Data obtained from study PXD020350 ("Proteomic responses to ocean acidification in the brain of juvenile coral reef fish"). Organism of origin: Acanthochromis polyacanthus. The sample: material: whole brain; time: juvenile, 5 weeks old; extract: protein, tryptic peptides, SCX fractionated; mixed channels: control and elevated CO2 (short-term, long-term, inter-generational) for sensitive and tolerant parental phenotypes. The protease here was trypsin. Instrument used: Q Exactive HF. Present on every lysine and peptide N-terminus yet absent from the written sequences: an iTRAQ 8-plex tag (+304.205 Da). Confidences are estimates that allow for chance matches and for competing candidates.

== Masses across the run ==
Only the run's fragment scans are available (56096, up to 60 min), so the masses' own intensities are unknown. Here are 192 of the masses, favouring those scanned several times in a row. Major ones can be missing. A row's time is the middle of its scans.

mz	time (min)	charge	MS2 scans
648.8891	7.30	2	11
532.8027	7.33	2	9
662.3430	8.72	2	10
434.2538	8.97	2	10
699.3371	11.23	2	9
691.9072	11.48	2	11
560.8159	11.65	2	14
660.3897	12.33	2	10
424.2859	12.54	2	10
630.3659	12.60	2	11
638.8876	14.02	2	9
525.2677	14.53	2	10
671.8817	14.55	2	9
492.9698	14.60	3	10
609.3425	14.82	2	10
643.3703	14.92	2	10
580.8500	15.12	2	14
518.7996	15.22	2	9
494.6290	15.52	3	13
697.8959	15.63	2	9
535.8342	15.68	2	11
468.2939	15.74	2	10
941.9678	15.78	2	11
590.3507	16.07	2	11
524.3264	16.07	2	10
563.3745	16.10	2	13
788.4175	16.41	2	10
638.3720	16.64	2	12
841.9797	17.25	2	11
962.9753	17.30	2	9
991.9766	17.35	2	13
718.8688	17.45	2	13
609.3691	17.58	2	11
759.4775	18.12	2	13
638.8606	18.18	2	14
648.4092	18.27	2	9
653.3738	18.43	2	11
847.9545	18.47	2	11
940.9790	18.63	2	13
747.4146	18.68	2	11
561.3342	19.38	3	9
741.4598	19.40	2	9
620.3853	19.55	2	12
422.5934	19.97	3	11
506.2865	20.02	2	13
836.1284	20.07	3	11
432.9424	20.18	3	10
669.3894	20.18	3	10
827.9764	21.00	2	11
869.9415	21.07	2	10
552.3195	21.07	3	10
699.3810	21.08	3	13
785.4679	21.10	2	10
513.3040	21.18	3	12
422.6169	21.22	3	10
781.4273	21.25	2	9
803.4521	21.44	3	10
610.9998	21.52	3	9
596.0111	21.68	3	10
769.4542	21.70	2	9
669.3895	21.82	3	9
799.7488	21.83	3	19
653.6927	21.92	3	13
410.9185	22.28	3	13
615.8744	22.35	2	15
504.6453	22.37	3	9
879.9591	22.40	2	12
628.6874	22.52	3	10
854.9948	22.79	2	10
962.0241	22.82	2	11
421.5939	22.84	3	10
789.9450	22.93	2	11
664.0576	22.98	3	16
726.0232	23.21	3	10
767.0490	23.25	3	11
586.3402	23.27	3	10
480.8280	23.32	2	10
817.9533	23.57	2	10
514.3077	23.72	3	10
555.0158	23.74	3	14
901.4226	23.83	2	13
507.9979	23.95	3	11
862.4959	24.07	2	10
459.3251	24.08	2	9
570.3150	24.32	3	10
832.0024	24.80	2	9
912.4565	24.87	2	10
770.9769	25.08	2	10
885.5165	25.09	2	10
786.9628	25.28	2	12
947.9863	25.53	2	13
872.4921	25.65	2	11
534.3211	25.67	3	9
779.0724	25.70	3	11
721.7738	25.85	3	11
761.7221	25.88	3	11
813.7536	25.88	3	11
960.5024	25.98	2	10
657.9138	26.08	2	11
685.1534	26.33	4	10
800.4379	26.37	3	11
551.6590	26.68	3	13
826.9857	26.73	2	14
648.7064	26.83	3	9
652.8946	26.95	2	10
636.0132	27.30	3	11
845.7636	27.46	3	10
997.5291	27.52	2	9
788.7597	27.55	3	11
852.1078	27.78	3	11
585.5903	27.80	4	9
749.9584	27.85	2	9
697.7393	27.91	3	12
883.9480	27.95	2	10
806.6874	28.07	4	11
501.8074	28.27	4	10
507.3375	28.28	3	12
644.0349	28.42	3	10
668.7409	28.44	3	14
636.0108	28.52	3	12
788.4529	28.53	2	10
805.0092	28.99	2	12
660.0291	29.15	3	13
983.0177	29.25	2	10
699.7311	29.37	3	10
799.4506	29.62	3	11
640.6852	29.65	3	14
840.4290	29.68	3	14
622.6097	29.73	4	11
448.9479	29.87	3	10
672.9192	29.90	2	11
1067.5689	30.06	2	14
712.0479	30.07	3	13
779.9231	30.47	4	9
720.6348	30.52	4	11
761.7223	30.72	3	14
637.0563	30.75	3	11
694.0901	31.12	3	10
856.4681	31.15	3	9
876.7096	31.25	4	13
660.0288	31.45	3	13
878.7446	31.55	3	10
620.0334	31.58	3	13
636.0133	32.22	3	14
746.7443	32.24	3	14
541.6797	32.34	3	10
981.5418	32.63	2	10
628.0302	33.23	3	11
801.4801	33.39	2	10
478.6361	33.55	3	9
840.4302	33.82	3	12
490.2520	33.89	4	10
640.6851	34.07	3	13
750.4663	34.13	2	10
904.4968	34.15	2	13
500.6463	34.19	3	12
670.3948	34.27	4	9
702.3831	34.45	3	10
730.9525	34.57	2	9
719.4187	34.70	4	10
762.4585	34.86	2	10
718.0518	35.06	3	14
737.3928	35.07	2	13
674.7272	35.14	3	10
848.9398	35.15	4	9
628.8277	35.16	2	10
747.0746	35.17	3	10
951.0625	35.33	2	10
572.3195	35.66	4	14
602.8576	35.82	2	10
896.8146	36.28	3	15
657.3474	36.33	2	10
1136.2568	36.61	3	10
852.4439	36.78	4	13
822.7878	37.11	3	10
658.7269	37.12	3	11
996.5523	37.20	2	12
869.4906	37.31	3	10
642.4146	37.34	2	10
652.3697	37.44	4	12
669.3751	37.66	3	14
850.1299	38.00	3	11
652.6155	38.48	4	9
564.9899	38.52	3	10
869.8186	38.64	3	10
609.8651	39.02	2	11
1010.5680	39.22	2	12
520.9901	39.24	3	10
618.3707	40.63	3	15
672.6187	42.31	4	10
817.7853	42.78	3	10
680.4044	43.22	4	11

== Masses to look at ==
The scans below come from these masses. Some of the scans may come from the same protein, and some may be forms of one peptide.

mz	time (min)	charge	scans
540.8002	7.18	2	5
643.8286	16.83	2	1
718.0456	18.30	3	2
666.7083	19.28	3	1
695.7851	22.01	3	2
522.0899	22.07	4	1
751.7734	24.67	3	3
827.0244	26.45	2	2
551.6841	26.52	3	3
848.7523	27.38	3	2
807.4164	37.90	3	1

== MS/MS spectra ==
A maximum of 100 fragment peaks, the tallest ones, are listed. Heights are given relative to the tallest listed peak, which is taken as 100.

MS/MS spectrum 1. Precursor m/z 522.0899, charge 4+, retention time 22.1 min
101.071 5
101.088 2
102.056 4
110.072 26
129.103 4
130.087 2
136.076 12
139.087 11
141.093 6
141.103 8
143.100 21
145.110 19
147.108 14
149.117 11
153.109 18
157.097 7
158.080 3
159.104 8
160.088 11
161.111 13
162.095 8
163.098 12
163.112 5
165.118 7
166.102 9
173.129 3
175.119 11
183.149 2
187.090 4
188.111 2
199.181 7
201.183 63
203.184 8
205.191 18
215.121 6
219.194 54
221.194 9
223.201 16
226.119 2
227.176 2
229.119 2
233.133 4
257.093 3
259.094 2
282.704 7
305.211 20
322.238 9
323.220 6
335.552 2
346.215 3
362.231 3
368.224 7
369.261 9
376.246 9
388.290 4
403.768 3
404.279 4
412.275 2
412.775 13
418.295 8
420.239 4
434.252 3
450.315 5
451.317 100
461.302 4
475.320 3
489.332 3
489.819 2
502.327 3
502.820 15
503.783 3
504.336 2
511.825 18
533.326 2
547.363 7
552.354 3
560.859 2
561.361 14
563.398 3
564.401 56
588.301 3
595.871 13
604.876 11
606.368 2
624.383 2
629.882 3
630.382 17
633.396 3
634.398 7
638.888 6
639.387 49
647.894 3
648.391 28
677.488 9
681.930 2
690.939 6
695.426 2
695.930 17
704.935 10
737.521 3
Fragment annotation:
- y1 +K, 451.317
- y2 +L, 564.401
- y2++, 282.704
- y3 +I, 677.488
- b1++ +K, 369.261
- b2++ +S, 412.775
- b3++ +P, 461.302
- b4++ +T, 511.825
- b5++ +V, 561.361
- b6++ +S, 604.876
- b7++ +S, 648.391
- b8++ +L, 704.935
- b2-H2O++, 403.768
- b4-H2O++, 502.820
- b5-H2O++, 552.354
- b6-H2O++, 595.871
- b7-H2O++, 639.387
- b8-H2O++, 695.930
- tag ion, 305.211
Top candidate: KSPTVSSLILK - 99%

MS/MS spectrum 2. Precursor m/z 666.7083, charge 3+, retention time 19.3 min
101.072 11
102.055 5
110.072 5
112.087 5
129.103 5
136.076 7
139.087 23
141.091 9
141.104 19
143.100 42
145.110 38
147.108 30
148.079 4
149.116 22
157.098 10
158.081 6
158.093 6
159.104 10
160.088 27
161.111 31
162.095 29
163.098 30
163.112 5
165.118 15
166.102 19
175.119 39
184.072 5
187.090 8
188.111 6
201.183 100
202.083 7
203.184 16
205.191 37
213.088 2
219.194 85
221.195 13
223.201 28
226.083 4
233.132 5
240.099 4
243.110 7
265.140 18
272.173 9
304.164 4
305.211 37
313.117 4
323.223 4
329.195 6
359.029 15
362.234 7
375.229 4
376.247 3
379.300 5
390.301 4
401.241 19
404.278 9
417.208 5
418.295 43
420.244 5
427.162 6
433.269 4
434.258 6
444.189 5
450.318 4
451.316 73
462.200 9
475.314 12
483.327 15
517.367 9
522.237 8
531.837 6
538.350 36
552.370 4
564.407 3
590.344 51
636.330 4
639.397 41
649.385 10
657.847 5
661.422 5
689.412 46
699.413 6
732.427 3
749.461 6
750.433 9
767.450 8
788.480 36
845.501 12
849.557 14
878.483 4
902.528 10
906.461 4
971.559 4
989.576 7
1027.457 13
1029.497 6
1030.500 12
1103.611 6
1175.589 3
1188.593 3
Fragment annotation:
- y1 +K, 451.316
- y2 +S, 538.350
- y3 +T, 639.397
- y4 +Q, 767.450
- b1 +I, 418.295
- b2 +G, 475.314
- b3 +D, 590.344
- b4 +V, 689.412
- b5 +V, 788.480
- b6 +G, 845.501
- b7 +G, 902.528
- y4-NH3, 750.433
- y4-H2O++, 375.229
- y5-NH3, 878.483
- a1, 390.301
- internal GGS-H2O, 184.072
- internal GGS, 202.083
- Q immonium, 101.072
- tag ion, 305.211
Top candidate: IGDVVGGSNQQTSK - 99%

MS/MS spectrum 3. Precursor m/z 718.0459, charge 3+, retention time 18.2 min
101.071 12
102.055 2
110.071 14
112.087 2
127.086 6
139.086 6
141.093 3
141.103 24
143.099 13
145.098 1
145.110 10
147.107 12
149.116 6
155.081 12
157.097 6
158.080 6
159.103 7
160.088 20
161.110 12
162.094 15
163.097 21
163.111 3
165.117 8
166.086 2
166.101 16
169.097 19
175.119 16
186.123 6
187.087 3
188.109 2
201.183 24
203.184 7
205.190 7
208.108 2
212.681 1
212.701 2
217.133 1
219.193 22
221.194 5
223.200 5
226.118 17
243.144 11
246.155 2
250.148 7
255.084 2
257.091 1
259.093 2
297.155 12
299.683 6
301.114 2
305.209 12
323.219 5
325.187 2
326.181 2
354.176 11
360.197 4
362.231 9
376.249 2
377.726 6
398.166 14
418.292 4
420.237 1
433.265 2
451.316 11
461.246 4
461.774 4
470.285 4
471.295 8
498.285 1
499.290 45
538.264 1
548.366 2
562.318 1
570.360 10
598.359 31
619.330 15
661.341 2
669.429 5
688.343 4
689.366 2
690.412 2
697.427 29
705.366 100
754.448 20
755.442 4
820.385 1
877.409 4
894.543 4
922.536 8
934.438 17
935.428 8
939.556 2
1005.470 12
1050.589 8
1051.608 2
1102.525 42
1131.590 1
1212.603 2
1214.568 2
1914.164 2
Fragment annotation:
- y1 +R, 175.119
- y2 +A, 246.155
- y4 +GG, 360.197
- y5 +T, 461.246
- y7 +PF, 705.366
- y8 +D, 820.385
- y9 +G, 877.409
- y10 +G, 934.438
- y11 +A, 1005.470
- y12 +P, 1102.525
- b1 +G, 362.231
- b2 +H, 499.290
- b2++, 250.148
- b3 +V, 598.359
- b3++, 299.683
- b4 +V, 697.427
- b5 +G, 754.448
- b5++, 377.726
- b7 +PA, 922.536
- b7++, 461.774
- b8 +Q, 1050.589
- y7-NH3, 688.343
- a2, 471.295
- a3, 570.360
- a4, 669.429
- a7, 894.543
- internal GP-CO, 127.086
- internal PA-CO, 141.103
- internal GP, 155.081
- internal VG, 157.097
- internal PA, 169.097
- internal QP, 226.118
- internal PAQ, 297.155
- internal AGGD, 301.114
- internal VGPA, 325.187
- internal GPAQ, 354.176
- internal PAGGD, 398.166
- Q immonium, 101.071
- H immonium, 110.071
- R-NH3 immonium, 112.087
- tag ion, 305.209
Top candidate: GHVVGPAQPAGGDPFTGGAR - 99%

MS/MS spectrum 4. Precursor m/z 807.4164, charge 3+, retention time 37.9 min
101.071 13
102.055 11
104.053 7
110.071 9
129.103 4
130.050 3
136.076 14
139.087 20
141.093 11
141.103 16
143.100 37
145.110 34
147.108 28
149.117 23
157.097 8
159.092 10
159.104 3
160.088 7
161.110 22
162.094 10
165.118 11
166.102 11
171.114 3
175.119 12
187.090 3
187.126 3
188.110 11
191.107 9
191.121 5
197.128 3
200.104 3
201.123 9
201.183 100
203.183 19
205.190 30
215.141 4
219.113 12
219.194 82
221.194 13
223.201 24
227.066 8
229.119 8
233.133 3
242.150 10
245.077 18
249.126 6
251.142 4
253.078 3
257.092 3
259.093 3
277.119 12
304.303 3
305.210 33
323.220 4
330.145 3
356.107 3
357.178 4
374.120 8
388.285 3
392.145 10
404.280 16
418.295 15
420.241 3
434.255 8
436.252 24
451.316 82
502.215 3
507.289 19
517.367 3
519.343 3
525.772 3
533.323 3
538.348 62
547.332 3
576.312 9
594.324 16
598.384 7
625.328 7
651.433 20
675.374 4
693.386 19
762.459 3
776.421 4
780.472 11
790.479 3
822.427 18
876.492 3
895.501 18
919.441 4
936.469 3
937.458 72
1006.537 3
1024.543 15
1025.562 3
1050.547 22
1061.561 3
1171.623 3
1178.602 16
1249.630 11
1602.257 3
Fragment annotation:
- y1 +K, 451.316
- y2 +S, 538.348
- y3 +L, 651.433
- y4 +E, 780.472
- y5 +D, 895.501
- y6 +E, 1024.543
- y7 +F, 1171.623
- b1 +M, 436.252
- b2 +A, 507.289
- b3 +S, 594.324
- b4 +V, 693.386
- b5 +E, 822.427
- b6 +D, 937.458
- b7 +L, 1050.547
- b8 +Q, 1178.602
- b9 +A, 1249.630
- y4-H2O, 762.459
- y6-H2O, 1006.537
- b3-H2O, 576.312
- b4-H2O, 675.374
- b6-H2O, 919.441
- internal EDE-H2O, 356.107
- internal DLQ, 357.178
- internal EDE, 374.120
- internal FED, 392.145
- Q immonium, 101.071
- E immonium, 102.055
- M immonium, 104.053
- tag ion, 305.210
Top candidate: MASVEDLQAFEDELSK - 99%

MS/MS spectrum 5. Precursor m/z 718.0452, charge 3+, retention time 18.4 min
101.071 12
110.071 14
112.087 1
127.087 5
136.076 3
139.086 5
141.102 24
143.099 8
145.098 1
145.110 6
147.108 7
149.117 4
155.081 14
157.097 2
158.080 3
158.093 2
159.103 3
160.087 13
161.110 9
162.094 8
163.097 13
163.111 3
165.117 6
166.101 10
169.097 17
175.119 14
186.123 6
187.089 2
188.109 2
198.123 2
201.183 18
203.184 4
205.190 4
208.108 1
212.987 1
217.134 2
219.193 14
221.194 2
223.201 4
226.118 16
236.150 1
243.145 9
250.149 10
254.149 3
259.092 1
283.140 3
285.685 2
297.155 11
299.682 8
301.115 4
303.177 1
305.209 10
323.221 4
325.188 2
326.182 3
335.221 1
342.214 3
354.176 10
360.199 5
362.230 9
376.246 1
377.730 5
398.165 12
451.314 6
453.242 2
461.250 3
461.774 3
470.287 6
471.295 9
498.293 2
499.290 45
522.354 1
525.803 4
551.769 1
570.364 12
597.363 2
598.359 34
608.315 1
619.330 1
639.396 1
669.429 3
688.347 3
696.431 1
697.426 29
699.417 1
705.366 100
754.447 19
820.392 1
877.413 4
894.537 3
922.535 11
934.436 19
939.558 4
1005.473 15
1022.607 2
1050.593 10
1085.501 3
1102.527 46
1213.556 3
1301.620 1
Same precursor as scan 3 and at about the same time. Recurring here: scan 3's y4, y5, y7, y8, y9, y10, y11 and y12.
Fragment annotation:
- y1 +R, 175.119
- y3 +GA, 303.177
- y4 +G, 360.199
- y5 +T, 461.250
- y6 +F, 608.315
- y7 +P, 705.366
- y8 +D, 820.392
- y9 +G, 877.413
- y10 +G, 934.436
- y11 +A, 1005.473
- y12 +P, 1102.527
- y12++, 551.769
- y14 +AQ, 1301.620
- b1 +G, 362.230
- b2 +H, 499.290
- b2++, 250.149
- b3 +V, 598.359
- b3++, 299.682
- b4 +V, 697.426
- b5 +G, 754.447
- b5++, 377.730
- b7 +PA, 922.535
- b7++, 461.774
- b8 +Q, 1050.593
- b8++, 525.803
- y1-NH3, 158.093
- y7-NH3, 688.347
- y12-NH3, 1085.501
- y13-NH3, 1213.556
- a2, 471.295
- a3, 570.364
- a4, 669.429
- a8, 1022.607
- internal GP-CO, 127.087
- internal PA-CO, 141.102
- internal GP, 155.081
- internal VG, 157.097
- internal PA, 169.097
- internal QP-CO, 198.123
- internal QP, 226.118
- internal VGP, 254.149
- internal PAGG, 283.140
- internal PAQ, 297.155
- internal AGGD, 301.115
- internal VGPA, 325.188
- internal GPAQ, 354.176
- internal PAGGD, 398.165
- Q immonium, 101.071
- H immonium, 110.071
- R-NH3 immonium, 112.087
Top candidate: GHVVGPAQPAGGDPFTGGAR - 99%

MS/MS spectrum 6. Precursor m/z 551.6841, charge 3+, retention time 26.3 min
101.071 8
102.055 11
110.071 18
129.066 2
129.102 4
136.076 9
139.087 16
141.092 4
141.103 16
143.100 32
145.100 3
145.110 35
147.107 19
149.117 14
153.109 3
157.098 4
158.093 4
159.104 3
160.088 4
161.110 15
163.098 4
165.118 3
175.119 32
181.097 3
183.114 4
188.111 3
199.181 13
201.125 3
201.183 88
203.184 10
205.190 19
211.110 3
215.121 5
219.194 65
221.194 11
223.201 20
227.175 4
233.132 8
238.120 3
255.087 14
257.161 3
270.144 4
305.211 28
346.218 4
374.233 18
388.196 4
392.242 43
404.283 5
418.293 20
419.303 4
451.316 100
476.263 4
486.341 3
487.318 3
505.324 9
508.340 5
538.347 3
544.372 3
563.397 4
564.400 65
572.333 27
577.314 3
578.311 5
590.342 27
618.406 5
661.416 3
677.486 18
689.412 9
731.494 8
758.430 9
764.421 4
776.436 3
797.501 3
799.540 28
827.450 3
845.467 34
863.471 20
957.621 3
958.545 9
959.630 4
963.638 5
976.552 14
Against scan 1, this peptide measures about 432.30 Da lighter. Recurring here: that scan's y1, y2 and y3.
Fragment annotation:
- y1 +K, 451.316
- y2 +L, 564.400
- y3 +I, 677.486
- b1 +S, 392.242
- b3 +PT, 590.342
- b4 +V, 689.412
- b5 +S, 776.436
- b6 +S, 863.471
- b7 +L, 976.552
- b3-H2O, 572.333
- b5-H2O, 758.430
- b6-H2O, 845.467
- b7-H2O, 958.545
- a4, 661.416
- tag ion, 305.211
Top candidate: SPTVSSLILK - 99%

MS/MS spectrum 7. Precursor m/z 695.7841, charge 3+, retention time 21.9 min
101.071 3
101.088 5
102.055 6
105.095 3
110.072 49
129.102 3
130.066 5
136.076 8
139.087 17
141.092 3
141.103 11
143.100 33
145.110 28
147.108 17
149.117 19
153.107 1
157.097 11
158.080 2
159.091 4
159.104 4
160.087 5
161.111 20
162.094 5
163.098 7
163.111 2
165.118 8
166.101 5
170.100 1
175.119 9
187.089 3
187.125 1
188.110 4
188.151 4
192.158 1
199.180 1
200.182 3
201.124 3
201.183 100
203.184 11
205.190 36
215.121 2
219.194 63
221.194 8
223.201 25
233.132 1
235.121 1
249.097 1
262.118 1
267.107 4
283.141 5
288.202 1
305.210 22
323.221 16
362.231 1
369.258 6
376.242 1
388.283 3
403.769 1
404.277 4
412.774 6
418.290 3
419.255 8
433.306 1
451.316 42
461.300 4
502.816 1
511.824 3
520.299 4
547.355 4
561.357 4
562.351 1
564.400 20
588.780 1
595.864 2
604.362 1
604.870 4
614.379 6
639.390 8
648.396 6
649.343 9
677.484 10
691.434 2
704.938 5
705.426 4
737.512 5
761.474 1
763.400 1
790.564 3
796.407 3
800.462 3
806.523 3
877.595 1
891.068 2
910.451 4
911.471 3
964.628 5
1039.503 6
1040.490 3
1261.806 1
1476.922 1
The same neutral mass as scan 1, at another charge and at about the same time. The peaks in common include that scan's b4++, b5++, b6++, b7++, b8++, y1, y2 and y3.
Fragment annotation:
- y1 +K, 451.316
- y2 +L, 564.400
- y3 +I, 677.484
- y4 +L, 790.564
- y5 +S, 877.595
- y6 +S, 964.628
- y9 +PTV, 1261.806
- b1 +K, 737.512
- b1++, 369.258
- b2++ +S, 412.774
- b3++ +P, 461.300
- b4++ +T, 511.824
- b5++ +V, 561.357
- b6++ +S, 604.870
- b7++ +S, 648.396
- b8++ +L, 704.938
- b9++ +I, 761.474
- y1-H2O, 433.306
- b2-H2O, 806.523
- b2-H2O++, 403.769
- b4-H2O++, 502.816
- b6-H2O++, 595.864
- b7-H2O++, 639.390
- tag ion, 305.210
Top candidate: KSPTVSSLILK - 99%

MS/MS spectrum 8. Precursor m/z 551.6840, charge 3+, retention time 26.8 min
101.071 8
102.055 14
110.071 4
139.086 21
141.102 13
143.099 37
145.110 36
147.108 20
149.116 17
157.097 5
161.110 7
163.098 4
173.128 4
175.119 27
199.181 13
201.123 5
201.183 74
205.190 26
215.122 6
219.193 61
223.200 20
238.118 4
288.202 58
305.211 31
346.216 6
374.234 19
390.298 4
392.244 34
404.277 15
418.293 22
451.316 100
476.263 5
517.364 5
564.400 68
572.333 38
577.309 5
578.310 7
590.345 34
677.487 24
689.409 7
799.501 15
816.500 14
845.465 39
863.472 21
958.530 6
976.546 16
The same precursor as scan 6 and at about the same time. Shared peaks include that scan's b1, b3, b4, b6, b7, y1, y2 and y3.
Fragment annotation:
- y1 +K, 451.316
- y2 +L, 564.400
- y3 +I, 677.487
- b1 +S, 392.244
- b3 +PT, 590.345
- b4 +V, 689.409
- b6 +SS, 863.472
- b7 +L, 976.546
- b3-H2O, 572.333
- b6-H2O, 845.465
- tag ion, 305.211
Top candidate: SPTVSSLILK - 99%

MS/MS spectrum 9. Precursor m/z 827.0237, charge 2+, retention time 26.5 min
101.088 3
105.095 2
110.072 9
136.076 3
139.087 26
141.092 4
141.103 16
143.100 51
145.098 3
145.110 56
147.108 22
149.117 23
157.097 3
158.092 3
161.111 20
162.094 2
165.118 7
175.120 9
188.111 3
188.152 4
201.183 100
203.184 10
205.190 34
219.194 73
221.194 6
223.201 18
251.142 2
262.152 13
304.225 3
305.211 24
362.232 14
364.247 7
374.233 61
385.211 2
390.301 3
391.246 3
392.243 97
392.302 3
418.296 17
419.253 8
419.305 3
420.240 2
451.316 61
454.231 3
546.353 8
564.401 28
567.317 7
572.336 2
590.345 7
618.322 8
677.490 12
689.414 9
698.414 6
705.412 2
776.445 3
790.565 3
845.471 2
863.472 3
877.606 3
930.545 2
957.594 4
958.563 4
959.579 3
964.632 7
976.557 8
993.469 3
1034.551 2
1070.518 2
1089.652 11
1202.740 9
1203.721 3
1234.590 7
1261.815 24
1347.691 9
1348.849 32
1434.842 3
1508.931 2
The same neutral mass as scan 6, in a different charge state and at about the same time. The peaks in common include that scan's b3, b4, b5, b6, b7, y1, y2 and y3.
Fragment annotation:
- y1 +K, 451.316
- y2 +L, 564.401
- y3 +I, 677.490
- y4 +L, 790.565
- y5 +S, 877.606
- y6 +S, 964.632
- y9 +PTV, 1261.815
- b1 +S, 392.243
- b3 +PT, 590.345
- b4 +V, 689.414
- b5 +S, 776.445
- b6 +S, 863.472
- b7 +L, 976.557
- b8 +I, 1089.652
- b9 +L, 1202.740
- b3-H2O, 572.336
- b6-H2O, 845.471
- b7-H2O, 958.563
- a1, 364.247
- internal PTVS, 385.211
- tag ion, 305.211
Top candidate: SPTVSSLILK - 99%

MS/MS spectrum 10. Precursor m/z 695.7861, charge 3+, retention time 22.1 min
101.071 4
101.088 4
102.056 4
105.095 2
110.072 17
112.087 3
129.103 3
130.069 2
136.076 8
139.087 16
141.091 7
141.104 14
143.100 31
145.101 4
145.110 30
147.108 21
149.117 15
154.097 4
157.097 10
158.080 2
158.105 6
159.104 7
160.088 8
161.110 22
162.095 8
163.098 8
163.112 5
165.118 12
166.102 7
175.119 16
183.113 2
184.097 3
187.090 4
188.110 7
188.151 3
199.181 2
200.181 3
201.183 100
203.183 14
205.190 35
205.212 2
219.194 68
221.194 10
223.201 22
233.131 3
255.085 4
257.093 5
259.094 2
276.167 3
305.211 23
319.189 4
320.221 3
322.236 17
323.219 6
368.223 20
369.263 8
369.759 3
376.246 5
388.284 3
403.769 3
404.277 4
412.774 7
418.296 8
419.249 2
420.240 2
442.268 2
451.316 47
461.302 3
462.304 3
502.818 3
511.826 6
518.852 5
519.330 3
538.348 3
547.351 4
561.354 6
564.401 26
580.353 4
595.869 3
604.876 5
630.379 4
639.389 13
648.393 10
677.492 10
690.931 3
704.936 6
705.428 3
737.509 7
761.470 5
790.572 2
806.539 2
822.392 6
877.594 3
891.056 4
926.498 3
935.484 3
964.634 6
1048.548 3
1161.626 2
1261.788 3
Same neutral mass as scan 1, at another charge and at about the same time. The peaks in common include scan 1's b4++, b5++, b6++, b7++, b8++, y1, y2 and y3.
Fragment annotation:
- y1 +K, 451.316
- y2 +L, 564.401
- y3 +I, 677.492
- y4 +L, 790.572
- y5 +S, 877.594
- y6 +S, 964.634
- y9 +PTV, 1261.788
- b1 +K, 737.509
- b1++, 369.263
- b2++ +S, 412.774
- b3++ +P, 461.302
- b4++ +T, 511.826
- b5++ +V, 561.354
- b6++ +S, 604.876
- b7++ +S, 648.393
- b8++ +L, 704.936
- b9++ +I, 761.470
- b2-H2O, 806.539
- b2-H2O++, 403.769
- b4-H2O++, 502.818
- b6-H2O++, 595.869
- b7-H2O++, 639.389
- tag ion, 305.211
Top candidate: KSPTVSSLILK - 99%

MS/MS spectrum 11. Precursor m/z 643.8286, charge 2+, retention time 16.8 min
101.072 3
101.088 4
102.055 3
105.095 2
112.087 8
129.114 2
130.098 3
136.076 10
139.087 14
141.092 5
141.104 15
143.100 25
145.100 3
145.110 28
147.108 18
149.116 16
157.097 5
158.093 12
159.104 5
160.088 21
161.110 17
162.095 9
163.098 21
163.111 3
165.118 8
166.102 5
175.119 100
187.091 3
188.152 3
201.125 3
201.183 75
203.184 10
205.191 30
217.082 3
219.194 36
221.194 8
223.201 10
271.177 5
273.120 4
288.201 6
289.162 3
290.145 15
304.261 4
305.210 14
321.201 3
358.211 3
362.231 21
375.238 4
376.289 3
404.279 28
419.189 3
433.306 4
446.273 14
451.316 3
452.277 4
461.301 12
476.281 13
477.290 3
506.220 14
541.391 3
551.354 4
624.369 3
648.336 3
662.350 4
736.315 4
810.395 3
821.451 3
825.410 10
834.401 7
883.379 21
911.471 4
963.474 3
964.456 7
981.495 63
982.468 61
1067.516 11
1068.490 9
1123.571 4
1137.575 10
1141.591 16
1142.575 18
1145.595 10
Fragment annotation:
- y1 +R, 175.119
- y2 +D, 290.145
- y3 +E, 419.189
- y4 +S, 506.220
- y6 +TE, 736.315
- y7 +F, 883.379
- b1 +V, 404.279
- b2 +F, 551.354
- y1-NH3, 158.093
- y2-NH3, 273.120
- a1, 376.289
- E immonium, 102.055
- R-NH3 immonium, 112.087
- R immonium, 129.114
- tag ion, 305.210
Top candidate: VFTESEDR - 99%
Further peaks fit a co-eluting peptide: GVYSEASLR/2 at m/z 643.35, with y2 288.201, y3 375.238, y4 446.273, b2 461.301, b3 624.369, y6 662.350, y7 825.410

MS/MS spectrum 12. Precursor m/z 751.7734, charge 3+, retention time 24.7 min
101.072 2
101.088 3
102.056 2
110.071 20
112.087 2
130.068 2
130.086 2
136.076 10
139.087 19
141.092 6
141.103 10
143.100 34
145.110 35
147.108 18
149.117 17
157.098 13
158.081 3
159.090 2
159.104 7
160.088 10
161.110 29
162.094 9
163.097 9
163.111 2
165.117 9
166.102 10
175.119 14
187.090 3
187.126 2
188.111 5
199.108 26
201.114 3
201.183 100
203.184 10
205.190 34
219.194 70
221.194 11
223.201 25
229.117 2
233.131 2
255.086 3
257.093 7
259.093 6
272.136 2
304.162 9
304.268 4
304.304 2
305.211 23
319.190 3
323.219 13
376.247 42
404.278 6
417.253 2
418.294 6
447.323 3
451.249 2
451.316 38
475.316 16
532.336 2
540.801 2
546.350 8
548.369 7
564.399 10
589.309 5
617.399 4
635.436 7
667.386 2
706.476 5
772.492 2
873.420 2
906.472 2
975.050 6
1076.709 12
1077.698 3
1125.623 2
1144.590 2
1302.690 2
Fragment annotation:
- y1 +K, 451.316
- y2 +L, 564.399
- y3 +A, 635.436
- y4 +A, 706.476
- y8, 1076.709
- b1 +A, 376.247
- b2 +V, 475.316
- b3 +A, 546.350
- b4 +A, 617.399
- b7 +SSD, 906.472
- b9++ +RN[Deamidated], 589.309
- a2, 447.323
- R-NH3 immonium, 112.087
- tag ion, 305.211
Top candidate: AVAASSDRN[Deamidated]GISLAALK - 90%

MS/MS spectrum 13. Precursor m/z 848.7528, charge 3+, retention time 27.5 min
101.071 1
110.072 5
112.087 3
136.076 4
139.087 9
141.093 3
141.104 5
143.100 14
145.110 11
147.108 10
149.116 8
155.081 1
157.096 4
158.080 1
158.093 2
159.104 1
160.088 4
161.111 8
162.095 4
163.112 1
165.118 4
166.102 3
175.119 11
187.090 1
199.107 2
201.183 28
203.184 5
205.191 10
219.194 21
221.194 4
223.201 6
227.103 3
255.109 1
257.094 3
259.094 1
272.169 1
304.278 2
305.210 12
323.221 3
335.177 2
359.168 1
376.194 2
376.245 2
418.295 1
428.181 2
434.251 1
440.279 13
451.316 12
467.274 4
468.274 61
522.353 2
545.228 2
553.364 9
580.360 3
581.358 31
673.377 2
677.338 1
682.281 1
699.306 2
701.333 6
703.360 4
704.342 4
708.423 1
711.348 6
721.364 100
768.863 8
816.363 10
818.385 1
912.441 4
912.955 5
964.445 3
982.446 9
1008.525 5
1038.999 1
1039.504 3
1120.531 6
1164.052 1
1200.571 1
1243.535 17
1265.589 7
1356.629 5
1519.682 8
Fragment annotation:
- y1 +R, 175.119
- y3++ +SG, 160.088
- y4 +G, 376.194
- y7 +PFT, 721.364
- y10 +GAD, 964.445
- y13 +PGF, 1265.589
- y14++ +R, 711.348
- y15++ +D, 768.863
- y20++, 982.446
- y21++ +I, 1038.999
- b1 +Y, 468.274
- b2 +I, 581.358
- b7, 1008.525
- b15++, 912.441
- y1-NH3, 158.093
- y4-NH3, 359.168
- y7-H2O, 703.360
- y7-NH3, 704.342
- y8-H2O, 818.385
- y15-NH3, 1519.682
- a1, 440.279
- a2, 553.364
- internal PG, 155.081
- R-NH3 immonium, 112.087
- Y immonium, 136.076
- tag ion, 305.210
Top candidate: YIPGSADDRPGFGADPFTGSGR - 90%

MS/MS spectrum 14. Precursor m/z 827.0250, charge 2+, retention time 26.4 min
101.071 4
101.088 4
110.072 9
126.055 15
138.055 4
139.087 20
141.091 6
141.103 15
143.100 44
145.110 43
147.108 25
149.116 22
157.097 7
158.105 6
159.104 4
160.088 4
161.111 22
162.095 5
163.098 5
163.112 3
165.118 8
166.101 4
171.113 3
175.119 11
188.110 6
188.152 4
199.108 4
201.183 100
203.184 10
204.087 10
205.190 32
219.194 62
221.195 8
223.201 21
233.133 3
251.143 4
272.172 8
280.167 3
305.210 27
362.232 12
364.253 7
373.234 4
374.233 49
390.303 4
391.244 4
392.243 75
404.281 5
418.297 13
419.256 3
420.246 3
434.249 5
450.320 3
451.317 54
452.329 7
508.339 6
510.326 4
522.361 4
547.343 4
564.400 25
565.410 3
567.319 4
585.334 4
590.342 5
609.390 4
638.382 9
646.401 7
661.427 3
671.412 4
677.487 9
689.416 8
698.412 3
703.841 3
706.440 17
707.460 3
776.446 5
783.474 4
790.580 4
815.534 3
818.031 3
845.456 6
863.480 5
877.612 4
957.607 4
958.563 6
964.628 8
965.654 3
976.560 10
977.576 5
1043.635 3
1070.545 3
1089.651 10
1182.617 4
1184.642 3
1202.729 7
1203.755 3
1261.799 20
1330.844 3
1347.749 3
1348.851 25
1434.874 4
Same precursor as scan 9 and at about the same time. Recurring here: that scan's b9, y1, y2, y3, y4, y5, y6 and y9.
Fragment annotation:
- y1 +K, 451.317
- y2 +L, 564.400
- y3 +I, 677.487
- y4 +L, 790.580
- y5 +S, 877.612
- y6 +S, 964.628
- y9 +PTV, 1261.799
- b1 +S, 392.243
- b3 +PT, 590.342
- b4 +V, 689.416
- b5 +S, 776.446
- b6 +S, 863.480
- b7 +L, 976.560
- b8 +I, 1089.651
- b9 +L, 1202.729
- b4-H2O, 671.412
- b6-H2O, 845.456
- b7-H2O, 958.563
- a1, 364.253
- p-H2O++, 818.031
- tag ion, 305.210
Top candidate: SPTVSSLILK - 99%

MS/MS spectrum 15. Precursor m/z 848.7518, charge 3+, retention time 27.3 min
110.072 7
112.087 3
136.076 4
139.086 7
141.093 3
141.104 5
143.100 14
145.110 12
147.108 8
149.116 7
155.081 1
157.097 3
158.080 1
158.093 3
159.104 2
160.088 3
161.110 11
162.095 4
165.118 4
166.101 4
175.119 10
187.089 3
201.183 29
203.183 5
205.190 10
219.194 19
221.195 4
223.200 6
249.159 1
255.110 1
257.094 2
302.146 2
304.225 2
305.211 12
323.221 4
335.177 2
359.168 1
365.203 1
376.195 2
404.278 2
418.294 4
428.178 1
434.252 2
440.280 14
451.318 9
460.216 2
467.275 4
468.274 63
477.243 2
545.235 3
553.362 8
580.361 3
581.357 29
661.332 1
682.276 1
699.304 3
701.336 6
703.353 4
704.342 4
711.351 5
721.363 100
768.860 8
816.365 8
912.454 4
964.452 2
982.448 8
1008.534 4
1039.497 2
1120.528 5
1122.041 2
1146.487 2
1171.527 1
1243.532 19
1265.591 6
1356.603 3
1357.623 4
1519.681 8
The same precursor as scan 13 and at about the same time. The peaks in common include that scan's y3++, y4, y7, y10, y13, y14++, y15++ and y20++.
Fragment annotation:
- y1 +R, 175.119
- y3++ +SG, 160.088
- y4 +G, 376.195
- y5 +T, 477.243
- y7 +PF, 721.363
- y10 +GAD, 964.452
- y13 +PGF, 1265.591
- y14++ +R, 711.351
- y15++ +D, 768.860
- y20++, 982.448
- b1 +Y, 468.274
- b2 +I, 581.357
- b7, 1008.534
- b15++, 912.454
- y1-NH3, 158.093
- y3-NH3, 302.146
- y4-NH3, 359.168
- y5-NH3, 460.216
- y7-H2O, 703.353
- y7-NH3, 704.342
- y15-NH3, 1519.681
- a1, 440.280
- a2, 553.362
- internal PG, 155.081
- internal PGSAD, 428.178
- internal PGFGAD, 545.235
- R-NH3 immonium, 112.087
- Y immonium, 136.076
- tag ion, 305.211
Top candidate: YIPGSADDRPGFGADPFTGSGR - 99%

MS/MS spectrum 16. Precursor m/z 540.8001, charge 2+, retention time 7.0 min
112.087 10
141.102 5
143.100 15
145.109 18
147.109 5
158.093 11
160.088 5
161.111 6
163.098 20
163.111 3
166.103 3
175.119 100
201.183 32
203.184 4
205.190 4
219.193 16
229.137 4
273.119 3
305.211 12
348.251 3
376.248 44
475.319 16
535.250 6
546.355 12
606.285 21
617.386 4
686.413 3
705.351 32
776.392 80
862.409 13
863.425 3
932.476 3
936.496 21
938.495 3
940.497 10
Against scan 12, the neutral mass is about 1172.71 Da lighter. The peaks in common include that scan's b1, b2, b3 and b4.
Fragment annotation:
- y1 +R, 175.119
- y5, 535.250
- y6 +A, 606.285
- y7 +V, 705.351
- b1 +A, 376.248
- b2 +V, 475.319
- b3 +A, 546.355
- b4 +A, 617.386
- y1-NH3, 158.093
- y2-NH3, 273.119
- b5-H2O, 686.413
- a1, 348.251
- R-NH3 immonium, 112.087
- tag ion, 305.211
Top candidate: AVAASSDR - 80%

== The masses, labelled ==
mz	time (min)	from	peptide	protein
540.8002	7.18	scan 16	AVAASSDR (uncertain)	Si:ch211-103n10.5 (A0A3Q1EYA2), if the peptide is right
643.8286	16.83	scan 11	VFTESEDR	Phospholipase A2-activating protein (A0A3Q1FQ10)
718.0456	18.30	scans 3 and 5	GHVVGPAQPAGGDPFTGGAR	Phospholipase A2-activating protein (A0A3Q1FQ10)
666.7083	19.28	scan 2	IGDVVGGSNQQTSK	Phospholipase A2-activating protein (A0A3Q1FQ10)
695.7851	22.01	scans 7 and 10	KSPTVSSLILK	Si:ch211-103n10.5 (A0A3Q1EYA2)
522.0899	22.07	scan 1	KSPTVSSLILK	Si:ch211-103n10.5 (A0A3Q1EYA2)
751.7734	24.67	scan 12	AVAASSDRN[Deamidated]GISLAALK	Si:ch211-103n10.5 (A0A3Q1EYA2)
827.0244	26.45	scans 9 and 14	SPTVSSLILK	Si:ch211-103n10.5 (A0A3Q1EYA2)
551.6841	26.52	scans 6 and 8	SPTVSSLILK	Si:ch211-103n10.5 (A0A3Q1EYA2)
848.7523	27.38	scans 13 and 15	YIPGSADDRPGFGADPFTGSGR	Phospholipase A2-activating protein (A0A3Q1FQ10)
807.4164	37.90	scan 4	MASVEDLQAFEDELSK	Phospholipase A2-activating protein (A0A3Q1FQ10)

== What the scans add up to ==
- Scans 1, 6, 7, 8, 9, 10, 12 and 14: 3 peptides of Si:ch211-103n10.5 (A0A3Q1EYA2). These scans cover residues 14-41 of its 171 residues. Scan 16 may belong here too.
- Scans 2, 3, 4, 5, 11, 13 and 15: 5 peptides of Phospholipase A2-activating protein (A0A3Q1FQ10). These scans cover residues 296-319, 377-390 and 455-496 of its 798 residues.